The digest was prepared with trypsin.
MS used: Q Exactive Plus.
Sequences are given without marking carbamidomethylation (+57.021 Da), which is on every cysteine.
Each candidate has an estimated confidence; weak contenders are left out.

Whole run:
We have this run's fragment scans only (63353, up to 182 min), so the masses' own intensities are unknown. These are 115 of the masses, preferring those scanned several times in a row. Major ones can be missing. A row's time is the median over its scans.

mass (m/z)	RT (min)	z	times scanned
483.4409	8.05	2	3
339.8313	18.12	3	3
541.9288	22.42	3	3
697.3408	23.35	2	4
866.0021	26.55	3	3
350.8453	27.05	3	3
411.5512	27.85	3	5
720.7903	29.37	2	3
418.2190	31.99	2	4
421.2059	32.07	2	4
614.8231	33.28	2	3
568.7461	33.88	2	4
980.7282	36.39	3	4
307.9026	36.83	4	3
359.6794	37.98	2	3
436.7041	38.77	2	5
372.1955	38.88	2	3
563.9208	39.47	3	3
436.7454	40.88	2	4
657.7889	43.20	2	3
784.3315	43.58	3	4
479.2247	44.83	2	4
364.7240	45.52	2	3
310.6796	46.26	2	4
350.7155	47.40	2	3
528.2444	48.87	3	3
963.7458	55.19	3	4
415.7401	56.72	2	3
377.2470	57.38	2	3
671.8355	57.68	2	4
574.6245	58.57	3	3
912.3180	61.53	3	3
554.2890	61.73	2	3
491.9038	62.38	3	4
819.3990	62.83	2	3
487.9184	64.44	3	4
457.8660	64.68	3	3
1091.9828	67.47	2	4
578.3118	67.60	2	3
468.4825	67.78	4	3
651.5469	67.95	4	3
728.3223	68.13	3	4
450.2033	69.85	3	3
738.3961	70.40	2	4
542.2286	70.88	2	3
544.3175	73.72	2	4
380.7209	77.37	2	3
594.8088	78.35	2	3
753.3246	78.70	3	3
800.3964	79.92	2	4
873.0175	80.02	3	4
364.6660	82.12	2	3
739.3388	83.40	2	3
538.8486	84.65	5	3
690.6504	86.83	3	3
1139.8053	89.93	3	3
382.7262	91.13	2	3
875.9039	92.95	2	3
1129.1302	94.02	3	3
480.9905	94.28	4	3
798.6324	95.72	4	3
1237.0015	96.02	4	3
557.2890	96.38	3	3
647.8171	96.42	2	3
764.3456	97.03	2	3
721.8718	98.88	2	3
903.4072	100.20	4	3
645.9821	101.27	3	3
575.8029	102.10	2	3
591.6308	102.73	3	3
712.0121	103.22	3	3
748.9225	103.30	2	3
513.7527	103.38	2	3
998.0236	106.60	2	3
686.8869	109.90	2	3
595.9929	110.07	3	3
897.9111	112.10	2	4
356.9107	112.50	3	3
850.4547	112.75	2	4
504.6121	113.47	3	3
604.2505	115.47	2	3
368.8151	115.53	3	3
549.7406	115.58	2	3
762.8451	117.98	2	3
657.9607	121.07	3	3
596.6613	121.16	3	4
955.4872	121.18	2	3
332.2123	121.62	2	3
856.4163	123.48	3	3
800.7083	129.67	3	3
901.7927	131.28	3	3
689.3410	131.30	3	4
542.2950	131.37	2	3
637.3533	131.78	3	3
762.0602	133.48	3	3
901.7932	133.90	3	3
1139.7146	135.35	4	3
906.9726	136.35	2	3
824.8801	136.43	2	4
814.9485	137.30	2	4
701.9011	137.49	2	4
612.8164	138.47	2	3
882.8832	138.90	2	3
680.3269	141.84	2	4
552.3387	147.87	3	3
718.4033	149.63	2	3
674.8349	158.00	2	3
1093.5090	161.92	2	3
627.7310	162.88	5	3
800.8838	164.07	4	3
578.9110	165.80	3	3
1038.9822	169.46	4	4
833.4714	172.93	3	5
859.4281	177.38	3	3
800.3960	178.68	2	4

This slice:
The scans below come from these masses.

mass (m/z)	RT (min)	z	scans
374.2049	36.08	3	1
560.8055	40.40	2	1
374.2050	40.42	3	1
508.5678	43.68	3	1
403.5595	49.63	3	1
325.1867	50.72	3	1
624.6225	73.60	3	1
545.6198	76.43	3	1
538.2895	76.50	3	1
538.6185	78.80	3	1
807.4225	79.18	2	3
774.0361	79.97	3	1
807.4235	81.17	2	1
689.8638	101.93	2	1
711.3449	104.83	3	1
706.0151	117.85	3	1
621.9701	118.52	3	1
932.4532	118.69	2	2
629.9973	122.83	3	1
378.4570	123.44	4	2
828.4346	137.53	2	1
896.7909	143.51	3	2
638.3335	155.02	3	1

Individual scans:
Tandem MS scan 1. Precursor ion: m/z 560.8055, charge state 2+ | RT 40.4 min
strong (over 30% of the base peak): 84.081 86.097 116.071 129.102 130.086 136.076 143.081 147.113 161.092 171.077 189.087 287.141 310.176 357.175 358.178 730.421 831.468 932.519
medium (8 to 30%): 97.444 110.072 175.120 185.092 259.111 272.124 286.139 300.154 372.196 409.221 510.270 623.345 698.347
Ion assignments: 147.113 y1, 310.176 y2, 730.421 y6, 831.468 y7, 932.519 y8, 189.087 b2, 698.347 b7, 129.102 y1-H2O, 130.086 y1-NH3, 171.077 b2-H2O, 272.124 b3-H2O, 161.092 a2, 409.221 int TGHI, 84.081 immonium K-NH3, 86.097 immonium L/I, 110.072 immonium H, 136.076 immonium Y
Interpretation: STTTGHIIYK (low); alternatively STTTGHLIYK (low)
The I/L forms fit the peaks equally well.

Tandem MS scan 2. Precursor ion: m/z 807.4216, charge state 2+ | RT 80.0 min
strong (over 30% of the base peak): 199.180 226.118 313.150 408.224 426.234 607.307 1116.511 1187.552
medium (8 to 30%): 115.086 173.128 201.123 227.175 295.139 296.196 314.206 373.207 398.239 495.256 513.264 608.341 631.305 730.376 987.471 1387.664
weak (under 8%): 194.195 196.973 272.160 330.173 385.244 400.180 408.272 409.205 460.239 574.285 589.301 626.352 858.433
Ion assignments: 373.207 y3, 460.239 y4, 574.285 y5, 631.305 y6, 730.376 y7, 858.433 y8, 987.471 y9, 1116.511 y10, 1187.552 y11, 1387.664 y13, 227.175 b2, 314.206 b3, 296.196 b3-H2O, 199.180 a2, 272.160 int SLA, 385.244 int LSLA
Interpretation: ILSLAQ(deam)EQVGNSPEK (high)

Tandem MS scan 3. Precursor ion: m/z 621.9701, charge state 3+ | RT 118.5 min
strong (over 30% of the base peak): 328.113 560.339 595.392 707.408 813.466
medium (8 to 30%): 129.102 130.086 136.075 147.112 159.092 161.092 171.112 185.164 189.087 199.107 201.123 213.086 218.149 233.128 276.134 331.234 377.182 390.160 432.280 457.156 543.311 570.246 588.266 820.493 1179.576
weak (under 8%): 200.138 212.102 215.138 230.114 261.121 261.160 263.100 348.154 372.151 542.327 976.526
Ion assignments: 147.112 y1, 218.149 y2, 331.234 y3, 432.280 y4, 560.339 y5, 707.408 y6, 820.493 y7, 1179.576 y10, 189.087 b2, 390.160 b4, 588.266 b6, 129.102 y1-H2O, 130.086 y1-NH3, 200.138 y2-H2O, 201.123 y2-NH3, 542.327 y5-H2O, 543.311 y5-NH3, 372.151 b4-H2O, 570.246 b6-H2O, 161.092 a2, 171.112 int PT-CO, 199.107 int PT, 212.102 int QT-H2O, 213.086 int PD, 215.138 int TL, 230.114 int QT, 261.160 int LF, 276.134 int FQ, 328.113 int PDD, 377.182 int FQT, 457.156 int PDDE
Interpretation: TSNSPTPDDELFQTLAK (high)

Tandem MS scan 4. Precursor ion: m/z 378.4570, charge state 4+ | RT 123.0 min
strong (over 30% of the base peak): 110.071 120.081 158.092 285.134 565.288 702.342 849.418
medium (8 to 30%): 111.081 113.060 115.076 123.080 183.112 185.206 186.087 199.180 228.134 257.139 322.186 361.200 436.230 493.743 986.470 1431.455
Ion assignments: 361.200 y2, 565.288 y4, 702.342 y5, 849.418 y6, 986.470 y7, 493.743 y7++, 158.092 y1-NH3, 199.180 a2, 186.087 int NA, 228.134 int LN, 257.139 int HF-CO, 285.134 int HF, 322.186 int AIH, 436.230 int NAIH, 110.071 immonium H, 120.081 immonium F
Interpretation: LLNAIHFHGFWR (fairly high)

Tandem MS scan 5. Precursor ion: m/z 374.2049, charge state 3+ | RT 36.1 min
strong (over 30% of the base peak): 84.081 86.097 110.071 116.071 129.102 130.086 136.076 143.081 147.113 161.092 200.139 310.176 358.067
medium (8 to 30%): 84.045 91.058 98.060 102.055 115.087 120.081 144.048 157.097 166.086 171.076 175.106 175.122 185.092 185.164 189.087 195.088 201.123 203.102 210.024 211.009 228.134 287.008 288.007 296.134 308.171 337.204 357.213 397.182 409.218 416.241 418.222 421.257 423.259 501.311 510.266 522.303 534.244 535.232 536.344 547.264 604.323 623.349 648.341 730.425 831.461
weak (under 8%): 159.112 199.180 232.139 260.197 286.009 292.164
Ion assignments: 147.113 y1, 310.176 y2, 423.259 y3, 536.344 y4, 337.204 y5++, 730.425 y6, 416.241 y7++, 189.087 b2, 129.102 y1-H2O, 130.086 y1-NH3, 292.164 y2-H2O, 171.076 b2-H2O, 161.092 a2, 296.134 int TGH, 308.171 int GHI, 397.182 int TTGH, 409.218 int TGHI, 421.257 int GHII, 84.081 immonium K-NH3, 86.097 immonium L/I, 110.071 immonium H, 136.076 immonium Y
Interpretation: STTTGHIIYK (low); alternatively STTTGHLIYK (low)
The I/L forms fit the peaks equally well.

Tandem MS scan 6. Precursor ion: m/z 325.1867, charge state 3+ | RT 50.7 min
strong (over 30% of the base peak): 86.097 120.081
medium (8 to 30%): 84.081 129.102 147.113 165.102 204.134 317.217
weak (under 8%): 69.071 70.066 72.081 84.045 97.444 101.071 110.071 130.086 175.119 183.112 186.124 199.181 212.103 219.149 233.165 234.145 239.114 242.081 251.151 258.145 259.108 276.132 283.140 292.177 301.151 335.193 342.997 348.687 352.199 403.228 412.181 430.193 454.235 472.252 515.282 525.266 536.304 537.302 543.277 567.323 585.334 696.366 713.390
Ion assignments: 147.113 y1, 234.145 y2, 335.193 y3, 472.252 y4, 585.334 y5, 713.390 y6, 129.102 y1-H2O, 130.086 y1-NH3, 454.235 y4-H2O, 567.323 y5-H2O, 696.366 y6-NH3, 348.687 y6-NH3++, 233.165 a2, 239.114 int HT, 251.151 int IH, 276.132 int FQ, 352.199 int IHT, 84.045 immonium Q-NH3, 84.081 immonium K-NH3, 86.097 immonium L/I, 101.071 immonium Q, 110.071 immonium H, 120.081 immonium F
Interpretation: IFQIHTSK (high)

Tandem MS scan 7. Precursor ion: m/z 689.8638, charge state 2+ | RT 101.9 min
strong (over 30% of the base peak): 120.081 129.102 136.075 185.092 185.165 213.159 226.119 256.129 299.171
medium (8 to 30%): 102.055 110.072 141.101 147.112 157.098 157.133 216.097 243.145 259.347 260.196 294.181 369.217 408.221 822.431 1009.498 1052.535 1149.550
Ion assignments: nothing assigned
Interpretation: no reliable match

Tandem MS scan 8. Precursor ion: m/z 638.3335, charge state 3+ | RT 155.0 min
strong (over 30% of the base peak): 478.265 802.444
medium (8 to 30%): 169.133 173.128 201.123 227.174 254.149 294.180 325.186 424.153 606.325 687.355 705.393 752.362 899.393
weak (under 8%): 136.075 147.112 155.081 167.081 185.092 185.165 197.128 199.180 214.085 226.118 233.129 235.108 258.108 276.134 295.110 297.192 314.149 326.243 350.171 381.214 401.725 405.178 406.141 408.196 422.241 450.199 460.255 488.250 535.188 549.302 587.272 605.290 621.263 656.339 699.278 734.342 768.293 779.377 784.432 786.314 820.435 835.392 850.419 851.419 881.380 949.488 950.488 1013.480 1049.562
Ion assignments: 147.112 y1, 294.180 y2, 381.214 y3, 478.265 y4, 549.302 y5, 606.325 y6, 705.393 y7, 802.444 y8, 401.725 y8++, 201.123 b2, 605.290 b5, 752.362 b6, 899.393 b7, 460.255 y4-H2O, 784.432 y8-H2O, 734.342 b6-H2O, 835.392 b7-CH4SO, 881.380 b7-H2O, 173.128 a2, 167.081 int PS-H2O, 169.133 int VP-CO, 185.092 int PS, 197.128 int VP, 226.118 int GAP, 235.108 int SF, 254.149 int PVG, 258.108 int QE, 276.134 int FQ, 295.110 int FM(ox), 325.186 int PVGA, 405.178 int FQE, 406.141 int EFM(ox)-H2O, 408.196 int FM(ox)I, 422.241 int PVGAP, 424.153 int EFM(ox)
Interpretation: LSFQEFM(ox)IVPVGAPSFK (high)

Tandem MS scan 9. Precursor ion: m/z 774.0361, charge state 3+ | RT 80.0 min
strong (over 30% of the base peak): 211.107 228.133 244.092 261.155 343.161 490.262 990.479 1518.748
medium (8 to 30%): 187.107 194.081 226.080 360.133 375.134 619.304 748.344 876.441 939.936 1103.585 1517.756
Ion assignments: 261.155 y2, 490.262 y4, 619.304 y5, 748.344 y6, 876.441 y7, 990.479 y8, 1517.756 y13, 228.133 b2, 343.161 b3, 211.107 b2-NH3, 244.092 int QD, 360.133 int CAQ, 375.134 int DVC, 1518.748 y13 M+1
Interpretation: VQDVCAQGEDILNKEETQNK via the M+2 peak (high)

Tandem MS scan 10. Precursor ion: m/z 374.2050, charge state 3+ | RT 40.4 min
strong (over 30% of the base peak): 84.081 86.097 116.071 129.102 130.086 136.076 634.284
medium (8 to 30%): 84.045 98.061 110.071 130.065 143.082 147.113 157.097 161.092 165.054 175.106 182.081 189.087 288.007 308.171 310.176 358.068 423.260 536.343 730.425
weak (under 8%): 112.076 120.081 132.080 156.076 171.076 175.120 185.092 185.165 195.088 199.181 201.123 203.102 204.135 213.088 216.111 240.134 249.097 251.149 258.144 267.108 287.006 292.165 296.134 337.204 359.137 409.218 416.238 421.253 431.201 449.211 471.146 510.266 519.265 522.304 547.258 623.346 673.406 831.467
Ion assignments: 147.113 y1, 310.176 y2, 423.260 y3, 536.343 y4, 673.406 y5, 337.204 y5++, 730.425 y6, 831.467 y7, 416.238 y7++, 189.087 b2, 129.102 y1-H2O, 130.086 y1-NH3, 292.165 y2-H2O, 171.076 b2-H2O, 161.092 a2, 175.106 int TT-CO, 185.092 int TT-H2O, 195.088 int GH, 203.102 int TT, 251.149 int HI, 296.134 int TGH, 308.171 int GHI, 409.218 int TGHI, 421.253 int GHII, 84.081 immonium K-NH3, 86.097 immonium L/I, 110.071 immonium H, 136.076 immonium Y
Interpretation: STTTGHIIYK (low); alternatively STTTGHLIYK (low)
The I/L forms fit the peaks equally well.

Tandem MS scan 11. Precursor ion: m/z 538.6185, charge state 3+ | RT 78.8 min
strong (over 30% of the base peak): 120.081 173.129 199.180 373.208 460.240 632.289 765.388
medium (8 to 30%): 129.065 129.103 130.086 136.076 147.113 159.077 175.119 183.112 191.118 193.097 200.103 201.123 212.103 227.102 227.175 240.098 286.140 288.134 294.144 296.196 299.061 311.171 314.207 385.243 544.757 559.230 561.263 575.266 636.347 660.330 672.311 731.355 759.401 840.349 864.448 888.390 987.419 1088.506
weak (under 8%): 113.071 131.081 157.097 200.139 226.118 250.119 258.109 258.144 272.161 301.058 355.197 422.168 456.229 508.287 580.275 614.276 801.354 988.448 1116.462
Same neutral mass as scan 2, at another charge. A modification may sit on another residue here, which would move the fragments between the two sites. Shared peaks include scan 2's b2, b3, y3 and y4.
Ion assignments: 147.113 y1, 373.208 y3, 460.240 y4, 575.266 y5, 288.134 y5++, 632.289 y6, 731.355 y7, 988.448 y9, 227.175 b2, 314.207 b3, 129.103 y1-H2O, 130.086 y1-NH3, 258.144 y2-H2O, 355.197 y3-H2O, 614.276 y6-H2O, 296.196 b3-H2O, 199.180 a2, 272.161 int SLA, 385.243 int LSLA
Interpretation: ILSLAQEQVGN(deam)SPEK (high)

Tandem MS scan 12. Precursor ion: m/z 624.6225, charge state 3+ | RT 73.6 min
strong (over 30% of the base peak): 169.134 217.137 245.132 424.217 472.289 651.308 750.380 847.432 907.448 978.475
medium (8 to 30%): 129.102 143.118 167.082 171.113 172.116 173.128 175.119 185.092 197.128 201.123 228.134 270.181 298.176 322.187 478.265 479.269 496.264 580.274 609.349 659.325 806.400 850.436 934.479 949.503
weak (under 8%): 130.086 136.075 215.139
Ion assignments: nothing assigned
Interpretation: no confident match
Several fragments fit a peptide of similar m/z: GIVATFYSHPR/2 at m/z 624.33, with 171.113 b2, 175.119 y1, 270.181 b3, 496.264 y4, 659.325 y5, 907.448 y7, 978.475 y8

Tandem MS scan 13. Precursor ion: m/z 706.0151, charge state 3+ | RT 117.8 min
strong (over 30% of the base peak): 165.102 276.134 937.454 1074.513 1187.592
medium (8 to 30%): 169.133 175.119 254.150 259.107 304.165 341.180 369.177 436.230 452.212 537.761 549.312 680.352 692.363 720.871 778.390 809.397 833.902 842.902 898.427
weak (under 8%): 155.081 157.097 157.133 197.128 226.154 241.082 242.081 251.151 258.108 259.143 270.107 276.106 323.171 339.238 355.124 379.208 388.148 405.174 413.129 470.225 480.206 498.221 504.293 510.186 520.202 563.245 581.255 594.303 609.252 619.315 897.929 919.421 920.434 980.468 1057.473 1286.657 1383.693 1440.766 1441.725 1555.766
Ion assignments: 175.119 y1, 379.208 y3, 436.230 y4, 549.312 y5, 680.352 y6, 809.397 y7, 937.454 y8, 1074.513 y9, 537.761 y9++, 1187.592 y10, 594.303 y10++, 1286.657 y11, 692.363 y12++, 720.871 y13++, 1555.766 y14, 778.390 y14++, 842.902 y15++, 980.468 y17++, 157.097 b2, 304.165 b3, 897.929 b17++, 920.434 y8-NH3, 1057.473 y9-NH3, 833.902 y15-H2O++, 898.427 y16-NH3++, 155.081 int GP, 169.133 int PV-CO, 197.128 int PV, 251.151 int IH, 254.150 int GPV, 258.108 int QE, 270.107 int DGP, 276.134 int FQ, 369.177 int DGPV, 405.174 int FQE, 520.202 int FQED
Interpretation: GVFQEDGPVIHQEMIGGFR (high)

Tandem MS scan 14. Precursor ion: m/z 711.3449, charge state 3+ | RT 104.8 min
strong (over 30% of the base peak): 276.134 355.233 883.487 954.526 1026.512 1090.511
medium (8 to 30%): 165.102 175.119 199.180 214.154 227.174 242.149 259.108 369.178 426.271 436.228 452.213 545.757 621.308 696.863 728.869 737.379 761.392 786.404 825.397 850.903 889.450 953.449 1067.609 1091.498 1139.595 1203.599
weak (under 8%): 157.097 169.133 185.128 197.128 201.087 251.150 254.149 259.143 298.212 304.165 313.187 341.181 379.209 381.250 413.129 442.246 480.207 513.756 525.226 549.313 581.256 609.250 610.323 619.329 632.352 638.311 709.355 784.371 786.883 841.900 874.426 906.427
Compared with scan 13, this peptide measures about 15.99 Da heavier. The peaks in common include that scan's b2, b3, y1, y3, y4 and y5. Moved by the same mass, divided by the ion's charge: that scan's y7 to 825.397, y8 to 953.449, y9 to 1090.511, y9++ to 545.757, y10 to 1203.599.
Ion assignments: 175.119 y1, 379.209 y3, 436.228 y4, 549.313 y5, 825.397 y7, 953.449 y8, 1090.511 y9, 545.757 y9++, 1203.599 y10, 728.869 y13++, 850.903 y15++, 157.097 b2, 304.165 b3, 632.352 y6-CH4SO, 761.392 y7-CH4SO, 889.450 y8-CH4SO, 1026.512 y9-CH4SO, 513.756 y9-CH4SO++, 1139.595 y10-CH4SO, 841.900 y15-H2O++, 906.427 y16-NH3++, 254.149 int GPV, 369.178 int DGPV
Interpretation: GVFQEDGPVIHQEM(ox)IGGFR (high)

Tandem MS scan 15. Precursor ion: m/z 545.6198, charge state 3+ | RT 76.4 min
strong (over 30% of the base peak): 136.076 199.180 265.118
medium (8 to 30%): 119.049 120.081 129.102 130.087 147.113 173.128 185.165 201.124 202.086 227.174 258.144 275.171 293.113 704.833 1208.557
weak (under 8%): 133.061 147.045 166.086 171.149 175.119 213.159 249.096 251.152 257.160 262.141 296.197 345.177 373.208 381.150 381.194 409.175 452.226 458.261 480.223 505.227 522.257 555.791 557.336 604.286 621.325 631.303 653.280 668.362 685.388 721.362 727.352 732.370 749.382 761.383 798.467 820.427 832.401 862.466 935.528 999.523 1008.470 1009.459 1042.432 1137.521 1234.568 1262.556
Against scan 11, the neutral mass is about 21.00 Da heavier. Recurring here: scan 11's b2, y1 and y3. Shifted by that mass: that scan's y9 to 1009.459.
Ion assignments: 147.113 y1, 373.208 y3, 631.303 y6, 1009.459 y9, 505.227 y9++, 1137.521 y10, 1208.557 y11, 704.833 y13++, 761.383 y14++, 227.174 b2, 129.102 y1-H2O, 130.087 y1-NH3, 258.144 y2-H2O, 296.197 b3-H2O, 199.180 a2
Interpretation: ILSLAQEQVGNSPEK plus a sodium ion in place of a proton (+21.982 Da), site not determined (fairly high)

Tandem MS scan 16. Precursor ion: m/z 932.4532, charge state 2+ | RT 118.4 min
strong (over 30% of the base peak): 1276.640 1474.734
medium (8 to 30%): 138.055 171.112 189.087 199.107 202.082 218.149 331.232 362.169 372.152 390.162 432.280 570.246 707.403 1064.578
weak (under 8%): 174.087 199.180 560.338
The same neutral mass as scan 3, at another charge and at about the same time. Recurring here: that scan's b2, b4, y2, y3, y4, y5 and y6.
Ion assignments: 218.149 y2, 331.232 y3, 432.280 y4, 560.338 y5, 707.403 y6, 1276.640 y11, 1474.734 y13, 189.087 b2, 390.162 b4, 372.152 b4-H2O, 570.246 b6-H2O, 362.169 a4, 171.112 int PT-CO, 174.087 int SN-CO, 199.107 int PT, 202.082 int SN
Interpretation: TSNSPTPDDELFQTLAK (high)

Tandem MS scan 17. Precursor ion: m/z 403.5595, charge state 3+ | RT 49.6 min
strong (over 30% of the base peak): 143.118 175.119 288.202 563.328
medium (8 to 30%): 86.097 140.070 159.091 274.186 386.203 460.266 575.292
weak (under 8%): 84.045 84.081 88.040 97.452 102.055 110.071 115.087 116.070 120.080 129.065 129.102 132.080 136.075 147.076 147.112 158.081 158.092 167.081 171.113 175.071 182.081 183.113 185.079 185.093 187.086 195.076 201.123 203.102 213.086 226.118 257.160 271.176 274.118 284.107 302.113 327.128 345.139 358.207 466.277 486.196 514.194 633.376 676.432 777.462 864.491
Ion assignments: 175.119 y1, 466.277 y3, 563.328 y4, 777.462 y6, 864.491 y7, 171.113 b2, 158.092 y1-NH3, 143.118 a2, 84.081 immonium K-NH3, 86.097 immonium L/I, 136.075 immonium Y
Interpretation: GISSSTIPYKR (high)

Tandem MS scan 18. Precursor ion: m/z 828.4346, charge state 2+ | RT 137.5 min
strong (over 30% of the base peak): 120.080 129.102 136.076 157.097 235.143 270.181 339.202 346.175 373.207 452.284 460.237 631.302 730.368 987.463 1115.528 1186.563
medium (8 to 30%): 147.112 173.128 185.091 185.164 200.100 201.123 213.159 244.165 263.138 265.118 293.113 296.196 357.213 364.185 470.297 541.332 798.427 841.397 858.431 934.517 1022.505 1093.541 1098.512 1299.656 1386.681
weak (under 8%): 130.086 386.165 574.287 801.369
Compared with scan 15, the neutral mass is about 21.02 Da heavier. The peaks in common include that scan's y1, y3 and y6.
Ion assignments: 147.112 y1, 373.207 y3, 460.237 y4, 574.287 y5, 631.302 y6, 730.368 y7, 858.431 y8, 987.463 y9, 1115.528 y10, 1186.563 y11, 1299.656 y12, 1386.681 y13, 157.097 b1, 270.181 b2, 357.213 b3, 470.297 b4, 541.332 b5, 798.427 b7, 130.086 y1-NH3, 841.397 y8-NH3, 1098.512 y10-NH3, 339.202 b3-H2O, 452.284 b4-H2O, 129.102 a1, 173.128 int LS-CO, 185.091 int SP, 200.100 int AQ, 201.123 int LS, 386.165 int QEQ
Interpretation: (carb)-ILSLAQEQVGNSPEK (fairly high)

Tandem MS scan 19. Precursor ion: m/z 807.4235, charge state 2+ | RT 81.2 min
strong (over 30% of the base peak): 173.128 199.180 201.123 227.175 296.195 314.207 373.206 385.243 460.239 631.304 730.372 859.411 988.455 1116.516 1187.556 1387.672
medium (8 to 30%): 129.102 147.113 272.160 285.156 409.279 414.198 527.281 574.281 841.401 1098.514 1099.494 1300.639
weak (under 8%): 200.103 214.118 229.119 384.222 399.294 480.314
The same neutral mass as scan 11, at another charge, but 2 min later. A modification may sit on another residue here, which would move the fragments between the two sites. Shared peaks include that scan's b2, b3, y1, y3, y4 and y9.
Ion assignments: 147.113 y1, 373.206 y3, 460.239 y4, 574.281 y5, 631.304 y6, 730.372 y7, 859.411 y8, 988.455 y9, 1116.516 y10, 1187.556 y11, 1300.639 y12, 1387.672 y13, 227.175 b2, 314.207 b3, 129.102 y1-H2O, 841.401 y8-H2O, 1098.514 y10-H2O, 1099.494 y10-NH3, 296.195 b3-H2O, 409.279 b4-H2O, 480.314 b5-H2O, 199.180 a2, 173.128 int LS-CO, 200.103 int AQ, 201.123 int LS, 229.119 int Q(deam)V, 272.160 int SLA, 385.243 int LSLA
Interpretation: ILSLAQEQ(deam)VGNSPEK (high)

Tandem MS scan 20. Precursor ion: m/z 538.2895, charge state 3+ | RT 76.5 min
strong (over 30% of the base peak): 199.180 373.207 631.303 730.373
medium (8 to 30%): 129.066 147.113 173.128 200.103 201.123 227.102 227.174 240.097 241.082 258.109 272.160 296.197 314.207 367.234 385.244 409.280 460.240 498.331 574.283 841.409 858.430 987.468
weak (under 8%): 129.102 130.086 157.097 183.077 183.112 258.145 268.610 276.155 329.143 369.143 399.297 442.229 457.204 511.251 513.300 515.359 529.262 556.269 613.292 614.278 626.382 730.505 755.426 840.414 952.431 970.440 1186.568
Relative to scan 2, this peptide measures about 0.98 Da lighter. Shared peaks include scan 2's b3, y3, y4, y5, y6, y7, y8 and y9. Shifted by that mass: that scan's y11 to 1186.568.
Ion assignments: 147.113 y1, 276.155 y2, 373.207 y3, 460.240 y4, 574.283 y5, 631.303 y6, 730.373 y7, 858.430 y8, 987.468 y9, 1186.568 y11, 227.174 b2, 314.207 b3, 498.331 b5, 626.382 b6, 755.426 b7, 129.102 y1-H2O, 130.086 y1-NH3, 258.145 y2-H2O, 442.229 y4-H2O, 556.269 y5-H2O, 613.292 y6-H2O, 614.278 y6-NH3, 840.414 y8-H2O, 841.409 y8-NH3, 970.440 y9-NH3, 296.197 b3-H2O, 409.280 b4-H2O, 199.180 a2, 157.097 int VG, 173.128 int LS-CO, 183.112 int LS-H2O, 200.103 int AQ, 201.123 int LS, 227.102 int PE, 240.097 int QE-H2O, 258.109 int QE, 272.160 int SLA, 329.143 int AQE, 385.244 int LSLA, 457.204 int AQEQ
Interpretation: ILSLAQEQVGNSPEK (high)

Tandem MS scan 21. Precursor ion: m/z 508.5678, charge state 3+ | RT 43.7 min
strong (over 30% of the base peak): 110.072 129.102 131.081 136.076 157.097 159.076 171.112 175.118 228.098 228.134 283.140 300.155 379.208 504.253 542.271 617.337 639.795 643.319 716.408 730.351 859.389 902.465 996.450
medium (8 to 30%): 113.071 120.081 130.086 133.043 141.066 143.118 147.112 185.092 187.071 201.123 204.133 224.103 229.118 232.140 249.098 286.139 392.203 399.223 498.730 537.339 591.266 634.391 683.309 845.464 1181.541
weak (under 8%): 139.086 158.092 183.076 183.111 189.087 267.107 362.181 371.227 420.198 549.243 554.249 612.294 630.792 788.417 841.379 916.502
Ion assignments: 175.118 y1, 232.140 y2, 379.208 y3, 542.271 y4, 643.319 y5, 730.351 y6, 859.389 y7, 996.450 y8, 498.730 y8++, 1181.541 y10, 591.266 y10++, 639.795 y11++, 683.309 y12++, 159.076 b2, 158.092 y1-NH3, 362.181 y3-NH3, 841.379 y7-H2O, 554.249 y9-NH3++, 630.792 y11-H2O++, 141.066 b2-H2O, 228.098 b3-H2O, 131.081 a2, 157.097 int SP-CO, 185.092 int SP, 189.087 int ST, 249.098 int HE-H2O, 267.107 int HE, 283.140 int PGQ, 420.198 int PGQH, 549.243 int PGQHE, 110.072 immonium H, 120.081 immonium F, 136.076 immonium Y
Interpretation: ASSPGQHESTYFGR (high)

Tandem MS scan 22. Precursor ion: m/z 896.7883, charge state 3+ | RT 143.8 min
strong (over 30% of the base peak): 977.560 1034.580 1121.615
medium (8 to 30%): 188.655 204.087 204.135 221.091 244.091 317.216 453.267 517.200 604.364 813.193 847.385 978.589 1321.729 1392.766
Ion assignments: 204.135 y2, 317.216 y3, 604.364 y6, 977.560 y9, 1034.580 y10, 1121.615 y11, 1321.729 y13, 1392.766 y14, 847.385 b9, 221.091 int YG, 244.091 int QD
Interpretation: LAQDGGGFTYGTQASLSGPYLTSVLGK (fairly high)

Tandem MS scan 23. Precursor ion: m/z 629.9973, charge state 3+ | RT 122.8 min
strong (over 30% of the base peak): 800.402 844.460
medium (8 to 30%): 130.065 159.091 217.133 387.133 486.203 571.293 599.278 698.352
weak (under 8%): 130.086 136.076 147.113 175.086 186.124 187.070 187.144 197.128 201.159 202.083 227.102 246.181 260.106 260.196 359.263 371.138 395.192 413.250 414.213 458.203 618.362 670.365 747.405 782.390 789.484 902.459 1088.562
Ion assignments: 147.113 y1, 246.181 y2, 359.263 y3, 618.362 y5, 747.405 y6, 844.460 y7, 186.124 b2, 413.250 b5, 800.402 b8, 571.293 b11++, 130.086 y1-NH3, 414.213 y7-NH3++, 782.390 b8-H2O, 202.083 int SN, 227.102 int PE, 260.106 int CV, 387.133 int PEC, 486.203 int PECV, 698.352 int PECVIV, 159.091 immonium W
Interpretation: GKGVAWSNPFPECVIVK (high)

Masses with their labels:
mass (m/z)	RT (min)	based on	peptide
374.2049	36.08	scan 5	STTTGHIIYK (I or L uncertain)
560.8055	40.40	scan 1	STTTGHIIYK (I or L uncertain)
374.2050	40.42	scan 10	STTTGHIIYK (I or L uncertain)
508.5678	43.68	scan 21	ASSPGQHESTYFGR
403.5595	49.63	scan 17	GISSSTIPYKR
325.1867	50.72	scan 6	IFQIHTSK
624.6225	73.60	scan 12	not assigned
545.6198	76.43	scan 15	ILSLAQEQVGNSPEK plus a sodium ion in place of a proton (+21.982 Da), site not determined
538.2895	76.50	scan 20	ILSLAQEQVGNSPEK
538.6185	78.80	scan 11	ILSLAQEQVGN(deam)SPEK
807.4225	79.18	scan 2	ILSLAQ(deam)EQVGNSPEK
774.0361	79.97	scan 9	VQDVCAQGEDILNKEETQNK via the M+2 peak
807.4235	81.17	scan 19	ILSLAQEQ(deam)VGNSPEK
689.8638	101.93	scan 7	not assigned
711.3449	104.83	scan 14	GVFQEDGPVIHQEM(ox)IGGFR
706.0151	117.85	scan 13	GVFQEDGPVIHQEMIGGFR
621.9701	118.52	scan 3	TSNSPTPDDELFQTLAK
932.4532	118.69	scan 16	TSNSPTPDDELFQTLAK
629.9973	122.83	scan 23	GKGVAWSNPFPECVIVK
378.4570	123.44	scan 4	LLNAIHFHGFWR
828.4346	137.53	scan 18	(carb)-ILSLAQEQVGNSPEK
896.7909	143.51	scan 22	LAQDGGGFTYGTQASLSGPYLTSVLGK
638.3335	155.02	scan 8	LSFQEFM(ox)IVPVGAPSFK